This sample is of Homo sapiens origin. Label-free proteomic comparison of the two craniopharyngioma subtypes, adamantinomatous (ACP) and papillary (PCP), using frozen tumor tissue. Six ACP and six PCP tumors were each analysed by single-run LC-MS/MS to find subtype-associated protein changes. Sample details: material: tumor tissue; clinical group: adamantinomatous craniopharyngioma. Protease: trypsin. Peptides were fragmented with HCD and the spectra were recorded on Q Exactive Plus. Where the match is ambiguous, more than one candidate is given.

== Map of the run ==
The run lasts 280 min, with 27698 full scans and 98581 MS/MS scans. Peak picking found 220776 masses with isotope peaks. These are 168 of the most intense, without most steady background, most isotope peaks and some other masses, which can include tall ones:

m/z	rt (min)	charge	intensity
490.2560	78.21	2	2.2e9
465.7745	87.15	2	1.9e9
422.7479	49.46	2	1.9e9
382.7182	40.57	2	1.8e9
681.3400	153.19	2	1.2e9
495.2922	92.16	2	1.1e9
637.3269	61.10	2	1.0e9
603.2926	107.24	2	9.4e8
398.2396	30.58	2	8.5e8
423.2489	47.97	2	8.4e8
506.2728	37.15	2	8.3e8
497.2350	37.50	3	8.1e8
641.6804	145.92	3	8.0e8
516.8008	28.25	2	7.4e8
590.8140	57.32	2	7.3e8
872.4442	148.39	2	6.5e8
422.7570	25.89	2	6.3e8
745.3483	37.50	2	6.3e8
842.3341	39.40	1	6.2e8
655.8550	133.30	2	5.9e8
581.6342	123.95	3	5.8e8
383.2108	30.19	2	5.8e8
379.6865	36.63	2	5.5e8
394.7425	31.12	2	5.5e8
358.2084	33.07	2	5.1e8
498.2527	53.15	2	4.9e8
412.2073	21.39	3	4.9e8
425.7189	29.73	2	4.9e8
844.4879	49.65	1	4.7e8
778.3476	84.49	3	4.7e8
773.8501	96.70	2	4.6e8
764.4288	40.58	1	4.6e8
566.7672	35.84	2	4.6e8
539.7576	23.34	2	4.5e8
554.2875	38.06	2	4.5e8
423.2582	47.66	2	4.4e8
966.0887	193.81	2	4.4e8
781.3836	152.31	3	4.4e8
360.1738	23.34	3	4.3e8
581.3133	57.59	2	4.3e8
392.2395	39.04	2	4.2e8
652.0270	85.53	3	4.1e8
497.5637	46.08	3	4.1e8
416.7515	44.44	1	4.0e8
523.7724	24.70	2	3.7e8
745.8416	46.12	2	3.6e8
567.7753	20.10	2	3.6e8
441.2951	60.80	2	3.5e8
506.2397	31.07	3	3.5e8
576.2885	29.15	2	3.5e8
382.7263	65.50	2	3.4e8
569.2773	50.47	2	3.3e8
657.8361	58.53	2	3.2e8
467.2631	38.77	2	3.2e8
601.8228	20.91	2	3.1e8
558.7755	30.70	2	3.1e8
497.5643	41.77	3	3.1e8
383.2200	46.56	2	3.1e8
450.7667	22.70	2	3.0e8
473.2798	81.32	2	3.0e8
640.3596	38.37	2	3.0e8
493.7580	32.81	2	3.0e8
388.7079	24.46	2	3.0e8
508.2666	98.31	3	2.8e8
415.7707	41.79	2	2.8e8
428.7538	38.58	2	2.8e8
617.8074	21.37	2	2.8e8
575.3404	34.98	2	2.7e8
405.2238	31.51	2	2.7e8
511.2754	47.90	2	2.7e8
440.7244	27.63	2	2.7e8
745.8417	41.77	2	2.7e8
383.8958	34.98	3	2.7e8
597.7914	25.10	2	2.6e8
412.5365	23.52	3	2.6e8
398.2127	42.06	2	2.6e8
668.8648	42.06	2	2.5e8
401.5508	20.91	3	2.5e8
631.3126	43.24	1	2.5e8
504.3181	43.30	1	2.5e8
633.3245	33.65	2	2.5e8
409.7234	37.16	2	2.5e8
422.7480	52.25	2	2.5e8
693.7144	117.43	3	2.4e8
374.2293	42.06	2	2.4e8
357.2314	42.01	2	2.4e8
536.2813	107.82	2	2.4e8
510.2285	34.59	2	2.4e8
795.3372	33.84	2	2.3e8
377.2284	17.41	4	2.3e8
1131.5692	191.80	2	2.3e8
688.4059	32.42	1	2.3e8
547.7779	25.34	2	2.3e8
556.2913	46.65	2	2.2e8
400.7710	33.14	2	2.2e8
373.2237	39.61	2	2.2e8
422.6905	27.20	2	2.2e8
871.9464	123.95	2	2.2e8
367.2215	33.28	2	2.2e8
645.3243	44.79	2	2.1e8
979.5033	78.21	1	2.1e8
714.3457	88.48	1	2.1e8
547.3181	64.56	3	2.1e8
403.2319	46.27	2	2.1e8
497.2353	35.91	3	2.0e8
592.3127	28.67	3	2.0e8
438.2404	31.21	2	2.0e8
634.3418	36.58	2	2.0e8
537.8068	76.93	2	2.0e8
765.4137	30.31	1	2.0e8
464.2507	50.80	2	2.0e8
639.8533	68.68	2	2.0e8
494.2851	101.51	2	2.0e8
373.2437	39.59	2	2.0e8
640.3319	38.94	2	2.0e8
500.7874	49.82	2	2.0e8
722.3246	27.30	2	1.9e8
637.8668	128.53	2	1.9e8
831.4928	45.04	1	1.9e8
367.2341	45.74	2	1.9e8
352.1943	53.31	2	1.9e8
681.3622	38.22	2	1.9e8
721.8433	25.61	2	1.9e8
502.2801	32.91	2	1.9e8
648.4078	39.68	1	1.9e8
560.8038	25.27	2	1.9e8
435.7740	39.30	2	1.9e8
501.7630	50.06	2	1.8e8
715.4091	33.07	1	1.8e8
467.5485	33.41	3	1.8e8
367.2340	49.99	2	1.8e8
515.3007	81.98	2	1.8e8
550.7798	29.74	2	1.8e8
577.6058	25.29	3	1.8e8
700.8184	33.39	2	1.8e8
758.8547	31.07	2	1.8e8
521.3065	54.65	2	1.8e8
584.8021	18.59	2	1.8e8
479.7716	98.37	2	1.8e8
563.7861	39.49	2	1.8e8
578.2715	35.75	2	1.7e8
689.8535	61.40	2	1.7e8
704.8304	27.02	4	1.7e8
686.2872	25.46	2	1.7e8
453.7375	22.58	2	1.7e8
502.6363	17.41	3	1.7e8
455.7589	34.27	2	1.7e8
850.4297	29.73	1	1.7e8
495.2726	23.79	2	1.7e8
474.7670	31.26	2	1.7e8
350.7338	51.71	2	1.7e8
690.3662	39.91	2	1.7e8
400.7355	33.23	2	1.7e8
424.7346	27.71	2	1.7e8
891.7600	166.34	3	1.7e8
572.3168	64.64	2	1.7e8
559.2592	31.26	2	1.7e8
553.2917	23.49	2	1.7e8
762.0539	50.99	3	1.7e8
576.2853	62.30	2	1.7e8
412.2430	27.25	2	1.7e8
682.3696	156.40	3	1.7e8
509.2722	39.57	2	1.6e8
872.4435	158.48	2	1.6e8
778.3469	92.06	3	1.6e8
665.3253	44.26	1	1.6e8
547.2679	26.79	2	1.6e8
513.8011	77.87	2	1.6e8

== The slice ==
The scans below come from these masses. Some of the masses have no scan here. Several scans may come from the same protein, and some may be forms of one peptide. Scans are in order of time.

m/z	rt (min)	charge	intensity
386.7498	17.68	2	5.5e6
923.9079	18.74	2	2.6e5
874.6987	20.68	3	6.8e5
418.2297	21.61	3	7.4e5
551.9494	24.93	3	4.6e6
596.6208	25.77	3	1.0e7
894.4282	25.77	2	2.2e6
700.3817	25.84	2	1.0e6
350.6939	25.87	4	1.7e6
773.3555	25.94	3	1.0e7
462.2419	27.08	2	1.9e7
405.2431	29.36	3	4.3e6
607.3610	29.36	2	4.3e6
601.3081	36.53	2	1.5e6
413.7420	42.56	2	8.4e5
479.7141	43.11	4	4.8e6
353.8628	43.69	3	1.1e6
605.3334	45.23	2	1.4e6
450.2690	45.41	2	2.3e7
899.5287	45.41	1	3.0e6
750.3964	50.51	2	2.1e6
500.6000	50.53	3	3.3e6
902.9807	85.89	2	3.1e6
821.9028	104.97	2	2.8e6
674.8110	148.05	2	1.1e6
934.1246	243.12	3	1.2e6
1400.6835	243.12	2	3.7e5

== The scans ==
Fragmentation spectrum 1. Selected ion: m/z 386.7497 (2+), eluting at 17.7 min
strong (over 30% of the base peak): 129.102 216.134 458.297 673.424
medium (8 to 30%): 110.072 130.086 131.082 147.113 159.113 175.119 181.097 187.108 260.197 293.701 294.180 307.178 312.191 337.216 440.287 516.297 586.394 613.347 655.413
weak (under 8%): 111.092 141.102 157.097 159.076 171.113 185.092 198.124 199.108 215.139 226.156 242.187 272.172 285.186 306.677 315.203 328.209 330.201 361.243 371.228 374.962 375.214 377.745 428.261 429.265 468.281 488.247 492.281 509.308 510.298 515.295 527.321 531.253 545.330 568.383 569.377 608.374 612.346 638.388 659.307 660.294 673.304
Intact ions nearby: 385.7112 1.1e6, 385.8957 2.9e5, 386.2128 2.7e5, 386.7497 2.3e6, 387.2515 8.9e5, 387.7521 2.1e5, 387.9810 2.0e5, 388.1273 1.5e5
Peak annotations: y1-H2O (129.102), y1-NH3 (130.086), y1 (147.113), y4-NH3 2+ (215.139), b2 (226.156), y3-H2O (315.203), p-H2O 2+ (377.745), y4-NH3 (429.265), b4 (440.287), b5-H2O (509.308), b5-NH3 (510.298), b5 (527.321), b6-H2O (608.374)
Call: KPTISVK (prob. 75%)

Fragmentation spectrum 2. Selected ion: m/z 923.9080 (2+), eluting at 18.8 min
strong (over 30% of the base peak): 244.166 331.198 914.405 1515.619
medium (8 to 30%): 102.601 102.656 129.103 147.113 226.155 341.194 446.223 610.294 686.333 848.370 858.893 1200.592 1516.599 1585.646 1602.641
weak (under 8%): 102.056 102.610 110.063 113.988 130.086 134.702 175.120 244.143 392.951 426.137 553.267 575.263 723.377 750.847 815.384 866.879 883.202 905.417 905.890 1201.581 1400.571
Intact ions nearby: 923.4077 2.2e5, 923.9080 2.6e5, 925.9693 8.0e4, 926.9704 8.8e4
Peak annotations: a1 (102.056), y1-H2O (129.103), y1-NH3 (130.086), y1 (147.113), y2-H2O (226.155), y2 (244.166), y3 (331.198), y4 (446.223), y5 (575.263), y13 2+ (686.333), y14 2+ (750.847), y15 2+ (815.384), y8 (848.370), y16 2+ (858.893), p-H2O 2+ (914.405), y11 (1200.592), b13 (1400.571), b14 (1515.619), b15-NH3 (1585.646), b15 (1602.641)
Call: ESEEGNPVRGSEEDSPK with an M+1 precursor (prob. 99%)

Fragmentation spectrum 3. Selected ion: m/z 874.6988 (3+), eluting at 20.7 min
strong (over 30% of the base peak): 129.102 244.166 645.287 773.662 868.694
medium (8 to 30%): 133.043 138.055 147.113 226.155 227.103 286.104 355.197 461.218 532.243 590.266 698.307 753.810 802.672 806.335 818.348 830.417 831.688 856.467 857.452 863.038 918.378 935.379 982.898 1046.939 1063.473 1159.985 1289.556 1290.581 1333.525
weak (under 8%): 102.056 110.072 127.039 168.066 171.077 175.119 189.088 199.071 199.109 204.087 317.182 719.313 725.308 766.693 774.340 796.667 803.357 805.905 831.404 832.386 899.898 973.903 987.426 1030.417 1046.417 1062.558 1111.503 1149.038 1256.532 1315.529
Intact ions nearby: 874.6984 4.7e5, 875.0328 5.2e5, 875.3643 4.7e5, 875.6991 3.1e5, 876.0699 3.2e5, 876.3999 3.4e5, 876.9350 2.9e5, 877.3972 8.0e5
Peak annotations: a1 (102.056), y1-H2O (129.102), imm(C(cam)) (133.043), y1 (147.113), a2 (189.088), b2-H2O (199.071), internal PE-CO (199.109), y2-H2O (226.155), internal PE (227.103), y2 (244.166), b3-H2O (286.104), internal PEK (355.197), y4 (461.218), y9 2+ (532.243), y5 (590.266), y11 2+ (645.287), y6 (719.313), y12 2+ (725.308), y13 2+ (753.810), y20 3+ (773.662), y21 3+ (802.672), y7 (806.335), y14 2+ (818.348), y22 3+ (831.688), p-H2O 3+ (868.694), y16 2+ (918.378), y8 (935.379), y17-H2O 2+ (973.903), y17 2+ (982.898), b9 (987.426), y18 2+ (1046.939), y9 (1063.473), y20 2+ (1159.985), y11 (1289.556), b12-H2O (1315.529), b12 (1333.525)
Call: ESSPEKEAEEGC[Carbamidomethyl]PEKESEEGC[Carbamidomethyl]PK (prob. 99%)

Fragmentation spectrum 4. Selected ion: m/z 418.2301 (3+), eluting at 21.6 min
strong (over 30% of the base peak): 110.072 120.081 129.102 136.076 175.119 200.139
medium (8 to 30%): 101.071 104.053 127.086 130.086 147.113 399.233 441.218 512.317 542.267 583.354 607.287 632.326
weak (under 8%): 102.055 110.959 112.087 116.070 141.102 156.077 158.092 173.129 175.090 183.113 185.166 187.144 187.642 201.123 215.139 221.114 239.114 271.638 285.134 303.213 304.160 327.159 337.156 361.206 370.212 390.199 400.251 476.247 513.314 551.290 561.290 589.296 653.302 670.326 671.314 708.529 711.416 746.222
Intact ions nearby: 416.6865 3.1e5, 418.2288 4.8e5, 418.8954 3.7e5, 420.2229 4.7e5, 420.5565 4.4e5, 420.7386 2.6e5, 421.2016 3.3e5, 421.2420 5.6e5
Peak annotations: imm(Q) (101.071), imm(E) (102.055), imm(H) (110.072), imm(R-NH3) (112.087), b2-NH3 2+ (127.086), y1-NH3 (158.092), y1 (175.119), y3 2+ (221.114), internal TH (239.114), y4 2+ (271.638), y2 (304.160), y5-NH3 2+ (327.159), b3 (399.233), y3 (441.218), b4 (512.317), y4 (542.267), b5 (583.354), y5-NH3 (653.302), y5 (670.326), b6 (711.416)
Call: RLELAQTHER (prob. 99%)

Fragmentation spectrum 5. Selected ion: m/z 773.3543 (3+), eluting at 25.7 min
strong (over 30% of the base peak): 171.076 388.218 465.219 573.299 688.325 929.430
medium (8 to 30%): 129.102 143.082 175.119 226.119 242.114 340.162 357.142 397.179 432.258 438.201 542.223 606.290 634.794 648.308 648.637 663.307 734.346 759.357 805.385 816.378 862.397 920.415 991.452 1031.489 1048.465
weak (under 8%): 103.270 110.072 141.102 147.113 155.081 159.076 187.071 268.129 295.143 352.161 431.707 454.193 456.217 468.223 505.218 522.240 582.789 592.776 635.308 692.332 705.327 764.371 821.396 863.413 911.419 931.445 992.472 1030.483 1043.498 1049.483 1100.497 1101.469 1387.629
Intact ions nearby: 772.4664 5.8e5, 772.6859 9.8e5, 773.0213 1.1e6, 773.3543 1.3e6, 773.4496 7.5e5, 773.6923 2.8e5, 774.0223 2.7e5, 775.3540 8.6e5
Peak annotations: y1-H2O (129.102), y1 (147.113), b8 2+ (468.223), b11 2+ (634.794), b9 (992.472), y10 (1048.465)
Call: KFEKTEDGGEFEEGASENNAK with an M+2 precursor (prob. 50%)

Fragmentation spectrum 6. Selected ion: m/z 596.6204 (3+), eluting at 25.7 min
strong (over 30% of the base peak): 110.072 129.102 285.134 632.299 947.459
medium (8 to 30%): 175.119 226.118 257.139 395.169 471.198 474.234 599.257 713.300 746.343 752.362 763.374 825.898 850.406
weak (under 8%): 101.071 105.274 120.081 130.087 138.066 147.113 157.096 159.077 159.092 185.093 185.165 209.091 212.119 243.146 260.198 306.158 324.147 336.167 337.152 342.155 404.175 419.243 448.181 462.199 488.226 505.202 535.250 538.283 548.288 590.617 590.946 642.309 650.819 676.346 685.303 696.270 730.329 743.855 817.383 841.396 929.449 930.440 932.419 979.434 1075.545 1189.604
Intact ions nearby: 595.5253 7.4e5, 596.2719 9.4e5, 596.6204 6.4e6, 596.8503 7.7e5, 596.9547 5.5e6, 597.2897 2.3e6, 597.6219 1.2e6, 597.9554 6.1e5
Peak annotations: imm(Q) (101.071), imm(H) (110.072), imm(F) (120.081), internal PS-CO (157.096), y1 (175.119), internal PS (185.093), internal NK (243.146), a2 (257.139), b2 (285.134), y2 (306.158), b3-H2O (324.147), b3 (342.155), y3 (419.243), internal FGEQ (462.199), b4 (471.198), y8 2+ (474.234), y9 2+ (538.283), y4 (548.288), p-H2O 3+ (590.617), p-NH3 3+ (590.946), b5 (599.257), internal PSSQEI (642.309), y11-NH3 2+ (650.819), y5 (676.346), b12 2+ (685.303), b6-NH3 (696.270), b6 (713.300), y13-NH3 2+ (743.855), y6-NH3 (746.343), y13 2+ (752.362), y6 (763.374), y14-NH3 2+ (817.383), y14 2+ (825.898), b7 (841.396), y7 (850.406), y8-H2O (929.449), y8-NH3 (930.440), y8 (947.459), y9 (1075.545), y10 (1189.604)
Call: HFGEQNKPSSQEIMR (prob. 99%)

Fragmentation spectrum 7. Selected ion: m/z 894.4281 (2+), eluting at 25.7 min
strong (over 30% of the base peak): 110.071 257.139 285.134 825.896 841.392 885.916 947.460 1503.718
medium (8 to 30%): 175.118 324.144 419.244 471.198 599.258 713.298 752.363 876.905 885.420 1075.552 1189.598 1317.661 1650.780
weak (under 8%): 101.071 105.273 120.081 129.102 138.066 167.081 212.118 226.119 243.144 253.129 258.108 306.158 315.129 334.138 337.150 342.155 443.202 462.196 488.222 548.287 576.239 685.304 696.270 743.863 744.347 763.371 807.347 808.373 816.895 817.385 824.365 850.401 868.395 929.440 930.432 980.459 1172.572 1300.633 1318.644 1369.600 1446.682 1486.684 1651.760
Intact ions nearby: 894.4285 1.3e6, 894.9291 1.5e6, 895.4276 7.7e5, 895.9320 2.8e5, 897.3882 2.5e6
The same neutral mass as scan 6, at another charge and at about the same time. The peaks in common include that scan's y4, y6, y7, y8, y9, y10, y13 2+ and y14 2+.
Peak annotations: imm(Q) (101.071), imm(H) (110.071), imm(F) (120.081), y1 (175.118), internal NK (243.144), a2 (257.139), internal EQ (258.108), b2 (285.134), y2 (306.158), internal GEQ (315.129), b3-H2O (324.144), internal FGE (334.138), b3 (342.155), y3 (419.244), a4 (443.202), internal FGEQ (462.196), b4 (471.198), y4 (548.287), b5 (599.258), b12 2+ (685.304), b6-NH3 (696.270), b6 (713.298), y13 2+ (752.363), y6 (763.371), y14-H2O 2+ (816.895), y14-NH3 2+ (817.385), b7-NH3 (824.365), y14 2+ (825.896), b7 (841.392), y7 (850.401), p-H2O 2+ (885.420), p-NH3 2+ (885.916), y8-H2O (929.440), y8-NH3 (930.432), y8 (947.460), y9 (1075.552), y10-NH3 (1172.572), y10 (1189.598), y11-NH3 (1300.633), y11 (1317.661), b12 (1369.600), y12 (1446.682), y13-NH3 (1486.684), y13 (1503.718), y14 (1650.780)
Call: HFGEQNKPSSQEIMR (prob. 99%)

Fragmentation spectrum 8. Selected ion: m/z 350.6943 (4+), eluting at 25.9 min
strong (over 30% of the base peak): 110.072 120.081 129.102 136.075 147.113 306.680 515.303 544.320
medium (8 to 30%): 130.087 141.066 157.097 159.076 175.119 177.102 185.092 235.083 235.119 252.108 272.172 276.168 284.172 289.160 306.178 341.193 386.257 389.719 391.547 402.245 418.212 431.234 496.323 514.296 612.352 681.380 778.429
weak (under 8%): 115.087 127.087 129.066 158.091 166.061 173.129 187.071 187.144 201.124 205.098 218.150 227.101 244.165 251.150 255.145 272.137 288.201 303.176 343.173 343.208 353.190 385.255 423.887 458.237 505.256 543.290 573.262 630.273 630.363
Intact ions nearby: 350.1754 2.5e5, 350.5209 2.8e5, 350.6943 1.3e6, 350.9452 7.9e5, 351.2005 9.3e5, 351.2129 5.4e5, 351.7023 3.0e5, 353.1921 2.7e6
Peak annotations: imm(H) (110.072), y1-NH3 (158.091), y1 (175.119), y2 (303.176), y5 2+ (341.193), y6 2+ (389.719), y10 3+ (391.547), y3 (431.234), y4 (544.320), y5 (681.380), y6 (778.429)
Call: INHGSLPHLQQR (prob. 99%)

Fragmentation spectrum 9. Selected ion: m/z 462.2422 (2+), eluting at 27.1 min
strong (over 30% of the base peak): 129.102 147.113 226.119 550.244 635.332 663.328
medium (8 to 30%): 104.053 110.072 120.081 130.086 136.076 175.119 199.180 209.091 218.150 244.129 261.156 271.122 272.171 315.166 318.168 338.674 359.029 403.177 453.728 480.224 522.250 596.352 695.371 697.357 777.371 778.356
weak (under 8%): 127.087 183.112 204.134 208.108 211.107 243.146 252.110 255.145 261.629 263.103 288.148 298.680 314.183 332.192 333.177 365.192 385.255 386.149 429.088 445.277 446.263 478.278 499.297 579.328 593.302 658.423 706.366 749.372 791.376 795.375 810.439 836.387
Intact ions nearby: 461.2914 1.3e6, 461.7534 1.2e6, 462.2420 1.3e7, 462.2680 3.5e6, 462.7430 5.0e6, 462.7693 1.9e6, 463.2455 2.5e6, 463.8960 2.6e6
Peak annotations: imm(M) (104.053), imm(F) (120.081), y1-H2O (129.102), y1-NH3 (130.086), y1 (147.113), y2-H2O (243.146), y2-NH3 (244.129), y2 (261.156), b2-NH3 (271.122), b2 (288.148), b3-NH3 (386.149), b3 (403.177), p-NH3 2+ (453.728), a4 (522.250), b4 (550.244), a5 (635.332), b5 (663.328), a6 (749.372), b6 (777.371)
Call: MRDFINK (prob. 99%)

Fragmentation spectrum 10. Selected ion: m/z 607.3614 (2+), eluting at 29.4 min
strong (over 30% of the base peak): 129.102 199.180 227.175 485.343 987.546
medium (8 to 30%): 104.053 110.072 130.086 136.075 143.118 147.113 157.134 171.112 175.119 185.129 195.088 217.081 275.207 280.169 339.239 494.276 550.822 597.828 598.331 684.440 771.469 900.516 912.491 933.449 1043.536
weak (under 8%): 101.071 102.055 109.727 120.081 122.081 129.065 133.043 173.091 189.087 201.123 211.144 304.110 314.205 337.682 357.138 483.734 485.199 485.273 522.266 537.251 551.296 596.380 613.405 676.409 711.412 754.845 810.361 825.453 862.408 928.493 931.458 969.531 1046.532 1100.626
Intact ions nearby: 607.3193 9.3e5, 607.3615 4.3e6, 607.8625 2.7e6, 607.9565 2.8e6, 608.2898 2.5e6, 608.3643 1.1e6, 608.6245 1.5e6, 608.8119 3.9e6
Peak annotations: imm(Q) (101.071), imm(E) (102.055), y1-H2O (129.102), y1-NH3 (130.086), y1 (147.113), internal SE-CO (189.087), a2 (199.180), internal LS (201.123), internal PL (211.144), internal SE (217.081), b2 (227.175), y2 (275.207), b3 (314.205), internal PLK (339.239), y9-H2O 2+ (485.273), y4 (485.343), y9 2+ (494.276), y10 2+ (550.822), y5-NH3 (596.380), y5 (613.405), y6 (684.440), y7 (771.469), y8 (900.516), y9-H2O (969.531), y9 (987.546), y10 (1100.626)
Call: LLSESAQPLKK (prob. 99%)

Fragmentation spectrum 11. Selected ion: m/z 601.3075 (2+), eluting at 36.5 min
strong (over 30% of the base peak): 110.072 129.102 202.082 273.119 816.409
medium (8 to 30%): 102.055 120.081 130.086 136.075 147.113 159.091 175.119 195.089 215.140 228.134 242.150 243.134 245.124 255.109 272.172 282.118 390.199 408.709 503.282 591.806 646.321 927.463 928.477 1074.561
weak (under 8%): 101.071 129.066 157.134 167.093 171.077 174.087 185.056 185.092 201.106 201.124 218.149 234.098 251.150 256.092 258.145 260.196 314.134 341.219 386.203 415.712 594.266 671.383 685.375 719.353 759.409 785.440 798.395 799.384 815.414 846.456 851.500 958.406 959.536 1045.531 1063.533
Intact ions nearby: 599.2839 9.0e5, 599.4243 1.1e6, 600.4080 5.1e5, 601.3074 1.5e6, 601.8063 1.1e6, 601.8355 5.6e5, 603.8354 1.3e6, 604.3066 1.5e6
Peak annotations: imm(E) (102.055), y1-H2O (129.102), y1-NH3 (130.086), y1 (147.113), a2 (174.087), b2-NH3 (185.056), internal PS (185.092), b2 (202.082), internal EL-CO (215.140), internal LN (228.134), internal EL (243.134), a3 (245.124), b3-H2O (255.109), b3-NH3 (256.092), y2-H2O (258.145), b3 (273.119), internal PSE (314.134), b4 (386.203), y3 (390.199), y7 2+ (408.709), y4 (503.282), y6 (719.353), y7-H2O (798.395), y7-NH3 (799.384), y7 (816.409)
Call: NSAIPSELNEK (prob. 99%)

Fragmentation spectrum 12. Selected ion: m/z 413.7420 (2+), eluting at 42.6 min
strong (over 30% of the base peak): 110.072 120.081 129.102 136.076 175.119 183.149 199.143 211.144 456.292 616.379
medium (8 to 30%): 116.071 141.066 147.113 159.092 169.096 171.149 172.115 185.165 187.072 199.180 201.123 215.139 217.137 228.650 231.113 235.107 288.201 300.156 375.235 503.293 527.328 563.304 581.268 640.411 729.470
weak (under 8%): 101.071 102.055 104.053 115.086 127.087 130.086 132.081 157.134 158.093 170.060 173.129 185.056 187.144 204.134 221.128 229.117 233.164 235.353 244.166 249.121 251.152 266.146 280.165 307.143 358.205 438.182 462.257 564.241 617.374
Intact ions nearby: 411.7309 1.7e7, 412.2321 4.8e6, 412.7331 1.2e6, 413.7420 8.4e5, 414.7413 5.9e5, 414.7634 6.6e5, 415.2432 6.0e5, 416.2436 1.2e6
Peak annotations: y1-NH3 (158.093), y1 (175.119), b2 (187.072), y4 2+ (228.650), y2 (288.201), b3 (300.156), y4 (456.292), y5 (527.328), y6 (640.411)
Call: ADLAPALR (prob. 98%)

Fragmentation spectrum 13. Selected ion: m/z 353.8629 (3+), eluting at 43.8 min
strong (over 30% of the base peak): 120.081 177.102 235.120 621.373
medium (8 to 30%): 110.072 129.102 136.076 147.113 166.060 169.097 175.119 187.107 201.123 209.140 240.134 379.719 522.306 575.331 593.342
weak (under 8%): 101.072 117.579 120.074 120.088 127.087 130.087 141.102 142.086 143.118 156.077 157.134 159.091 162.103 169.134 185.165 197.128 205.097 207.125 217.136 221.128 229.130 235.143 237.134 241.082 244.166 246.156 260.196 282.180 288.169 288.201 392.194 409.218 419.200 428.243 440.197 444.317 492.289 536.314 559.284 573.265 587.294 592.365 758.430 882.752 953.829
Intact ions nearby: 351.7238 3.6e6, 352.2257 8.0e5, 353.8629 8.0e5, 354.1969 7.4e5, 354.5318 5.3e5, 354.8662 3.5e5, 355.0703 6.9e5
Peak annotations: imm(H) (110.072), imm(F) (120.081), imm(Y) (136.076), y1 (175.119), a2 (177.102), b2 (205.097), internal PH-CO (207.125), internal HV-CO (209.140), y2-NH3 (229.130), internal PH (235.120), internal HV (237.134), y2 (246.156), y6 2+ (379.719), y3-NH3 (392.194), y3 (409.218), y7 2+ (428.243), y4 (522.306), y5 (621.373), y6 (758.430)
Call: GFPHVIYAR (prob. 99%)

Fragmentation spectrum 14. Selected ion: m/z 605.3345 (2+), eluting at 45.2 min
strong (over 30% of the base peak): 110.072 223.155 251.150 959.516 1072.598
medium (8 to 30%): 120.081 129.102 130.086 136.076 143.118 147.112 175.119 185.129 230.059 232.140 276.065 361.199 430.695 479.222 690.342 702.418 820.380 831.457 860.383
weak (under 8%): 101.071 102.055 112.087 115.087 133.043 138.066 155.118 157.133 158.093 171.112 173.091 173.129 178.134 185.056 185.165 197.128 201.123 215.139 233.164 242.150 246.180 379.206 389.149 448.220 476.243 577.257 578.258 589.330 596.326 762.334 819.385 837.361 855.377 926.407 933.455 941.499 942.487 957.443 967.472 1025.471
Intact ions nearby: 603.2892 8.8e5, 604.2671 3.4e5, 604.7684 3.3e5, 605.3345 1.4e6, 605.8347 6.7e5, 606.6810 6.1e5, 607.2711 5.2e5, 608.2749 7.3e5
Peak annotations: imm(Q) (101.071), imm(E) (102.055), imm(H) (110.072), imm(R-NH3) (112.087), y1-NH3 (158.093), internal TA (173.091), y1 (175.119), a2 (223.155), internal LQ (242.150), b2 (251.150), b3-H2O (361.199), b3 (379.206), y4 (476.243), y5 (589.330), p-H2O 2+ (596.326), y6 (702.418), y7 (831.457), y8-H2O (941.499), y8-NH3 (942.487), y8 (959.516), y9 (1072.598)
Call: HLQELLETAR (prob. 99%)

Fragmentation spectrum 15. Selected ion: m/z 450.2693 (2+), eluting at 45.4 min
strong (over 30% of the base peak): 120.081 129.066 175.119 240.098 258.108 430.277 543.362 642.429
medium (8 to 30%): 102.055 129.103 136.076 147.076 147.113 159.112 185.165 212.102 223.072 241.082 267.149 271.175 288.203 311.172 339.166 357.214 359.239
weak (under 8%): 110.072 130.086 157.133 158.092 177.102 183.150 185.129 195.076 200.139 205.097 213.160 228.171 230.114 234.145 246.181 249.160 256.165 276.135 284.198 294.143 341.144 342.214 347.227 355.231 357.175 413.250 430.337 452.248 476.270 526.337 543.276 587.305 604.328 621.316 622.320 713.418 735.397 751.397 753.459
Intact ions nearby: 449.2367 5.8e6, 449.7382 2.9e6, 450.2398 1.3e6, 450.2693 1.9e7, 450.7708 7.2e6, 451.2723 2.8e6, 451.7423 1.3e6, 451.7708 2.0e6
Peak annotations: a1 (102.055), internal IA-CO (157.133), y1-NH3 (158.092), y1 (175.119), internal IA (185.129), internal VI-CO (185.165), internal VI (213.160), a2 (230.114), b2-H2O (240.098), b2-NH3 (241.082), internal IAA (256.165), b2 (258.108), y2-NH3 (271.175), internal VIA (284.198), y2 (288.203), b3-H2O (339.166), y3-NH3 (342.214), internal VIAA (355.231), b3 (357.175), y3 (359.239), y4-NH3 (413.250), y4 (430.277), b4-H2O (452.248), y5-NH3 (526.337), y5 (543.362), y6 (642.429), y7-NH3 (753.459)
Call: EQVIAALR (prob. 99%)

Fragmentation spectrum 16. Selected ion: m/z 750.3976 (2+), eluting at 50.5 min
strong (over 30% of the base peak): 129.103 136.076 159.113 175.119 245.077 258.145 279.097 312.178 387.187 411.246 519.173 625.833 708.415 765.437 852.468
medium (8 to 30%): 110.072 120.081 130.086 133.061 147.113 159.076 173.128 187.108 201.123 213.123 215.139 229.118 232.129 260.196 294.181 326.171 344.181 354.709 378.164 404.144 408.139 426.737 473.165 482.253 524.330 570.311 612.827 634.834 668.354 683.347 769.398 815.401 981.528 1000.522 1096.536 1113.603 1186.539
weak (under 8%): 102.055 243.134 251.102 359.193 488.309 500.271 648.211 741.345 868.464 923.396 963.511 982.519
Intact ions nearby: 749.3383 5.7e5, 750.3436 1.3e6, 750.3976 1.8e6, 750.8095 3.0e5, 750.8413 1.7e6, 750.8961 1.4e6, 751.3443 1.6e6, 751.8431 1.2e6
Peak annotations: imm(E) (102.055), imm(H) (110.072), imm(F) (120.081), y1 (133.061), b2 (159.076), y2 (232.129), b3 (258.145), a4 (359.193), b4 (387.187), b5 (500.271), y11-H2O 2+ (612.827), b12-H2O 2+ (625.833), b12 2+ (634.834), b7-NH3 (668.354), internal PTHFTV (683.347), y7 (815.401), y9-H2O (982.519), y9 (1000.522), y10 (1113.603)
Call: TGVELGKPTHFTVN (prob. 99%)

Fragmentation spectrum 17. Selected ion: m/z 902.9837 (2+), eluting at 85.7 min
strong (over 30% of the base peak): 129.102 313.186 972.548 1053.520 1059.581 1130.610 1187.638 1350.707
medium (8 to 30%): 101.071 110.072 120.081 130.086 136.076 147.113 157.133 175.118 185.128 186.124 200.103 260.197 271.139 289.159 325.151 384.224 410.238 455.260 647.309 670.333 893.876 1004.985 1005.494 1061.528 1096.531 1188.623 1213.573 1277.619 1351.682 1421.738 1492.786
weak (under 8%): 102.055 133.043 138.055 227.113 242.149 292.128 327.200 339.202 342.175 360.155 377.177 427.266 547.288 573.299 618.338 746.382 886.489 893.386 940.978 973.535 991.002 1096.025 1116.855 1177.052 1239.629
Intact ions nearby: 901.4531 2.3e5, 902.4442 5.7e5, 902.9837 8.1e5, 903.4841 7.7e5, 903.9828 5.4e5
Peak annotations: imm(Q) (101.071), imm(Y) (136.076), a2 (157.133), y1 (175.118), b2 (185.128), internal QA (200.103), internal LQ (242.149), internal QAA (271.139), internal AYG (292.128), b3 (313.186), b4 (384.224), a5 (427.266), b5 (455.260), b8 (746.382), y10 (972.548), y11 (1059.581), y12 (1130.610), y13 (1187.638), y14 (1350.707), y15 (1421.738), y16 (1492.786)
Call: ALQAAYGASAPSVTSAALR (prob. 99%)

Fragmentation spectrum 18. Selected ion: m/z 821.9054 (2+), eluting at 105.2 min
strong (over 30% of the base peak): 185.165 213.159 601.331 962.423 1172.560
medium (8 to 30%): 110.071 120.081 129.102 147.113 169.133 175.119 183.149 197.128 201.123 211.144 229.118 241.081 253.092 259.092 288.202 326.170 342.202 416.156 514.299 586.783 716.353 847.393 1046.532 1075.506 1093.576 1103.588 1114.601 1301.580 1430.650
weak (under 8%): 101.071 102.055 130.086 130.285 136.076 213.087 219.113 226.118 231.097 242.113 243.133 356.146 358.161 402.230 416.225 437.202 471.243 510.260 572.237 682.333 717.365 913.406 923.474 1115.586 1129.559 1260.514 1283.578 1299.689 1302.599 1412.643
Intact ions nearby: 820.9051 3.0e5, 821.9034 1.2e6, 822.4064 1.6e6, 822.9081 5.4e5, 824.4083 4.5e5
Peak annotations: imm(E) (102.055), y1 (175.119), internal PI-CO (183.149), a2 (185.165), internal VE-CO (201.123), internal PI (211.144), b2 (213.159), internal VE (229.118), internal EE-CO (231.097), internal EE-H2O (241.081), internal EI (243.133), internal EE (259.092), y2 (288.202), internal PID (326.170), b3 (342.202), internal EEP (356.146), internal VEE (358.161), b4 (471.243), y4 (514.299), internal PIDMD (572.237), y10 2+ (586.783), y5 (601.331), y6 (716.353), y7 (847.393), y8 (962.423), y9 (1075.506), y10 (1172.560), y12-H2O (1412.643), y12 (1430.650)
Call: LVEEPIDMDSPEIR (prob. 99%)

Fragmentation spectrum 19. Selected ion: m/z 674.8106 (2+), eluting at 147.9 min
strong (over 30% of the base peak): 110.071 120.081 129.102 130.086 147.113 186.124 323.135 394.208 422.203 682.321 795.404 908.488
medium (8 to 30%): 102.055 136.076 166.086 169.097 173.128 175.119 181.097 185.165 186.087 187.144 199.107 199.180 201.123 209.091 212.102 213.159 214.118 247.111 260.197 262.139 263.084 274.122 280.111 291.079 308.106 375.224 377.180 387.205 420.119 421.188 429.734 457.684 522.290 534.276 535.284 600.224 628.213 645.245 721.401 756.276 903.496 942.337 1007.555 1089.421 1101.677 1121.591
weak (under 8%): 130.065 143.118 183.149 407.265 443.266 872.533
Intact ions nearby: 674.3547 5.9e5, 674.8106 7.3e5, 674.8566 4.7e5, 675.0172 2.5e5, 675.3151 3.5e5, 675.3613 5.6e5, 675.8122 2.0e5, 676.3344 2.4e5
Peak annotations: imm(E) (102.055), imm(H) (110.071), imm(F) (120.081), y1-H2O (129.102), y1-NH3 (130.086), y1 (147.113), y2 (260.197), a2 (263.084), b2 (291.079), y3 (407.265), b3 (420.119), y6 2+ (429.734), a5 (600.224), b5 (628.213), y5 (721.401), b6 (756.276), b8 (1089.421)
Call: C[Pyro-carbamidomethyl]FEAHQWFLK (prob. 75%)

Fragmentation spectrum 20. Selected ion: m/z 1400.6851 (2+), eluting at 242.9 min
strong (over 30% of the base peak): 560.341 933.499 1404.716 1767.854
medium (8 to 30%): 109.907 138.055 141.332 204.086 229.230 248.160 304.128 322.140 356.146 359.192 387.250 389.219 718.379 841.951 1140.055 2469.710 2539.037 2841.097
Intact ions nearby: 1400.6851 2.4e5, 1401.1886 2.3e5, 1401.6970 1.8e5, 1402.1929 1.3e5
Peak annotations: y2 (248.160), b3-H2O (304.128), b3 (322.140), internal PEE (356.146), y3-NH3 (359.192), y5 (560.341), y8 (933.499), y20 2+ (1140.055), y12 (1404.716), y15 (1767.854)
Call: YGTISPEEGVSYLENLDEMIALQTK (prob. 90%)

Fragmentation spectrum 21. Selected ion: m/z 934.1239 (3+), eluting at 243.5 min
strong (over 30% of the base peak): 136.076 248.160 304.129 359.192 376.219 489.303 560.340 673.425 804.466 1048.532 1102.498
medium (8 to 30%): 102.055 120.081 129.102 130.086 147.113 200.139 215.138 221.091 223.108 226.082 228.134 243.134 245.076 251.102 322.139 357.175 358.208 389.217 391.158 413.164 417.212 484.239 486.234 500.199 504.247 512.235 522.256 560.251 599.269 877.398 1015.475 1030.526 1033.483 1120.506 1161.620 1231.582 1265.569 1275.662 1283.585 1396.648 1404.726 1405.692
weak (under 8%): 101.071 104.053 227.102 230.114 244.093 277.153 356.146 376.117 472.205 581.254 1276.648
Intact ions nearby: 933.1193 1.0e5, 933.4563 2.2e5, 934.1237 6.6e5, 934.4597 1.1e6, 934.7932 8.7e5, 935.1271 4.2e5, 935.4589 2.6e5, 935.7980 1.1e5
Same neutral mass as scan 20, in a different charge state. Recurring here: scan 20's b3, y2 and y5.
Peak annotations: imm(Q) (101.071), imm(E) (102.055), imm(M) (104.053), y1-H2O (129.102), y1-NH3 (130.086), imm(Y) (136.076), y1 (147.113), internal NL-CO (200.139), internal TI (215.138), b2 (221.091), internal SY-CO (223.108), internal EN-H2O (226.082), internal PE (227.102), internal NL (228.134), internal QT (230.114), internal LE (243.134), internal EN (244.093), internal DE (245.076), y2 (248.160), internal SY (251.102), internal YL (277.153), b3-H2O (304.129), b3 (322.139), internal PEE (356.146), internal LEN (357.175), y3-H2O (358.208), y3-NH3 (359.192), internal DEM (376.117), y3 (376.219), internal PEEG (413.164), b4-H2O (417.212), internal ENLD (472.205), y4 (489.303), b5-H2O (504.247), internal PEEGV (512.235), b5 (522.256), y5 (560.340), internal PEEGVS (599.269), y6 (673.425), y7 (804.466), b8 (877.398), b10-H2O (1015.475), y9-H2O (1030.526), b10 (1033.483), y9 (1048.532), b11-H2O (1102.498), b11 (1120.506), y10 (1161.620), b12-H2O (1265.569), y11 (1275.662), b12 (1283.585)
Call: YGTISPEEGVSYLENLDEMIALQTK (prob. 99%)

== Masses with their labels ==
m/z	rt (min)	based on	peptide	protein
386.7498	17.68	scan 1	KPTISVK (uncertain)	ABCA2, if the peptide is right
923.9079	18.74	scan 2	ESEEGNPVRGSEEDSPK with an M+1 precursor	HTATSF1
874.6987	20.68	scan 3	ESSPEKEAEEGC[Carbamidomethyl]PEKESEEGC[Carbamidomethyl]PK	HTATSF1
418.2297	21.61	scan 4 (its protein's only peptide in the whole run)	RLELAQTHER	KANK3 (rests on one peptide)
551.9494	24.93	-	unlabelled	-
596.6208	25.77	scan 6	HFGEQNKPSSQEIMR	POU1F1
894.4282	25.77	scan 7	HFGEQNKPSSQEIMR	POU1F1
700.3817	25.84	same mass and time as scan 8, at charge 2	INHGSLPHLQQR	VSIG8
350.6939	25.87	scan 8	INHGSLPHLQQR	VSIG8
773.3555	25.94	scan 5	KFEKTEDGGEFEEGASENNAK with an M+2 precursor (only a guess)	HTATSF1, if the peptide is right
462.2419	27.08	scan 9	MRDFINK	SCG3
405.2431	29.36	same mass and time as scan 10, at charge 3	LLSESAQPLKK	TMX1
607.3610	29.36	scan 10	LLSESAQPLKK	TMX1
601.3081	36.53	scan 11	NSAIPSELNEK	OPTN
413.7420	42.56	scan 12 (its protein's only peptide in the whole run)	ADLAPALR	SPATA2L (rests on one peptide)
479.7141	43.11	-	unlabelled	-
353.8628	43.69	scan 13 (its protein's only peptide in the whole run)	GFPHVIYAR	SMAD4 (rests on one peptide)
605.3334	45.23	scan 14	HLQELLETAR	MROH1
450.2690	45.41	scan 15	EQVIAALR	RAD23B
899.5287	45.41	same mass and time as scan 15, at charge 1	EQVIAALR	RAD23B
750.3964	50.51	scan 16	TGVELGKPTHFTVN	FLNA
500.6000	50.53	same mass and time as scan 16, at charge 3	TGVELGKPTHFTVN	FLNA
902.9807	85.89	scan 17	ALQAAYGASAPSVTSAALR	AKR7A2
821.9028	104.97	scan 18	LVEEPIDMDSPEIR	POU1F1
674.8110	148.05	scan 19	C[Pyro-carbamidomethyl]FEAHQWFLK (uncertain)	PML, if the peptide is right
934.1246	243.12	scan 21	YGTISPEEGVSYLENLDEMIALQTK	SCG3
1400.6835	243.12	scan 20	YGTISPEEGVSYLENLDEMIALQTK	SCG3

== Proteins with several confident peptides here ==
- Scans 2 and 3: 2 peptides of 17S U2 SnRNP complex component HTATSF1 (HTATSF1, O43719). These scans cover residues 451-473 and 484-500 of its 755 residues. Scan 5 may belong here too.
- Scans 6, 7 and 18: 2 peptides of Pituitary-specific positive transcription factor 1 (POU1F1, P28069). These scans cover residues 117-130 and 232-246 of its 291 residues.
- Scans 9, 20 and 21: 2 peptides of Secretogranin-3 (SCG3, Q8WXD2). These scans cover residues 316-340 and 436-442 of its 468 residues.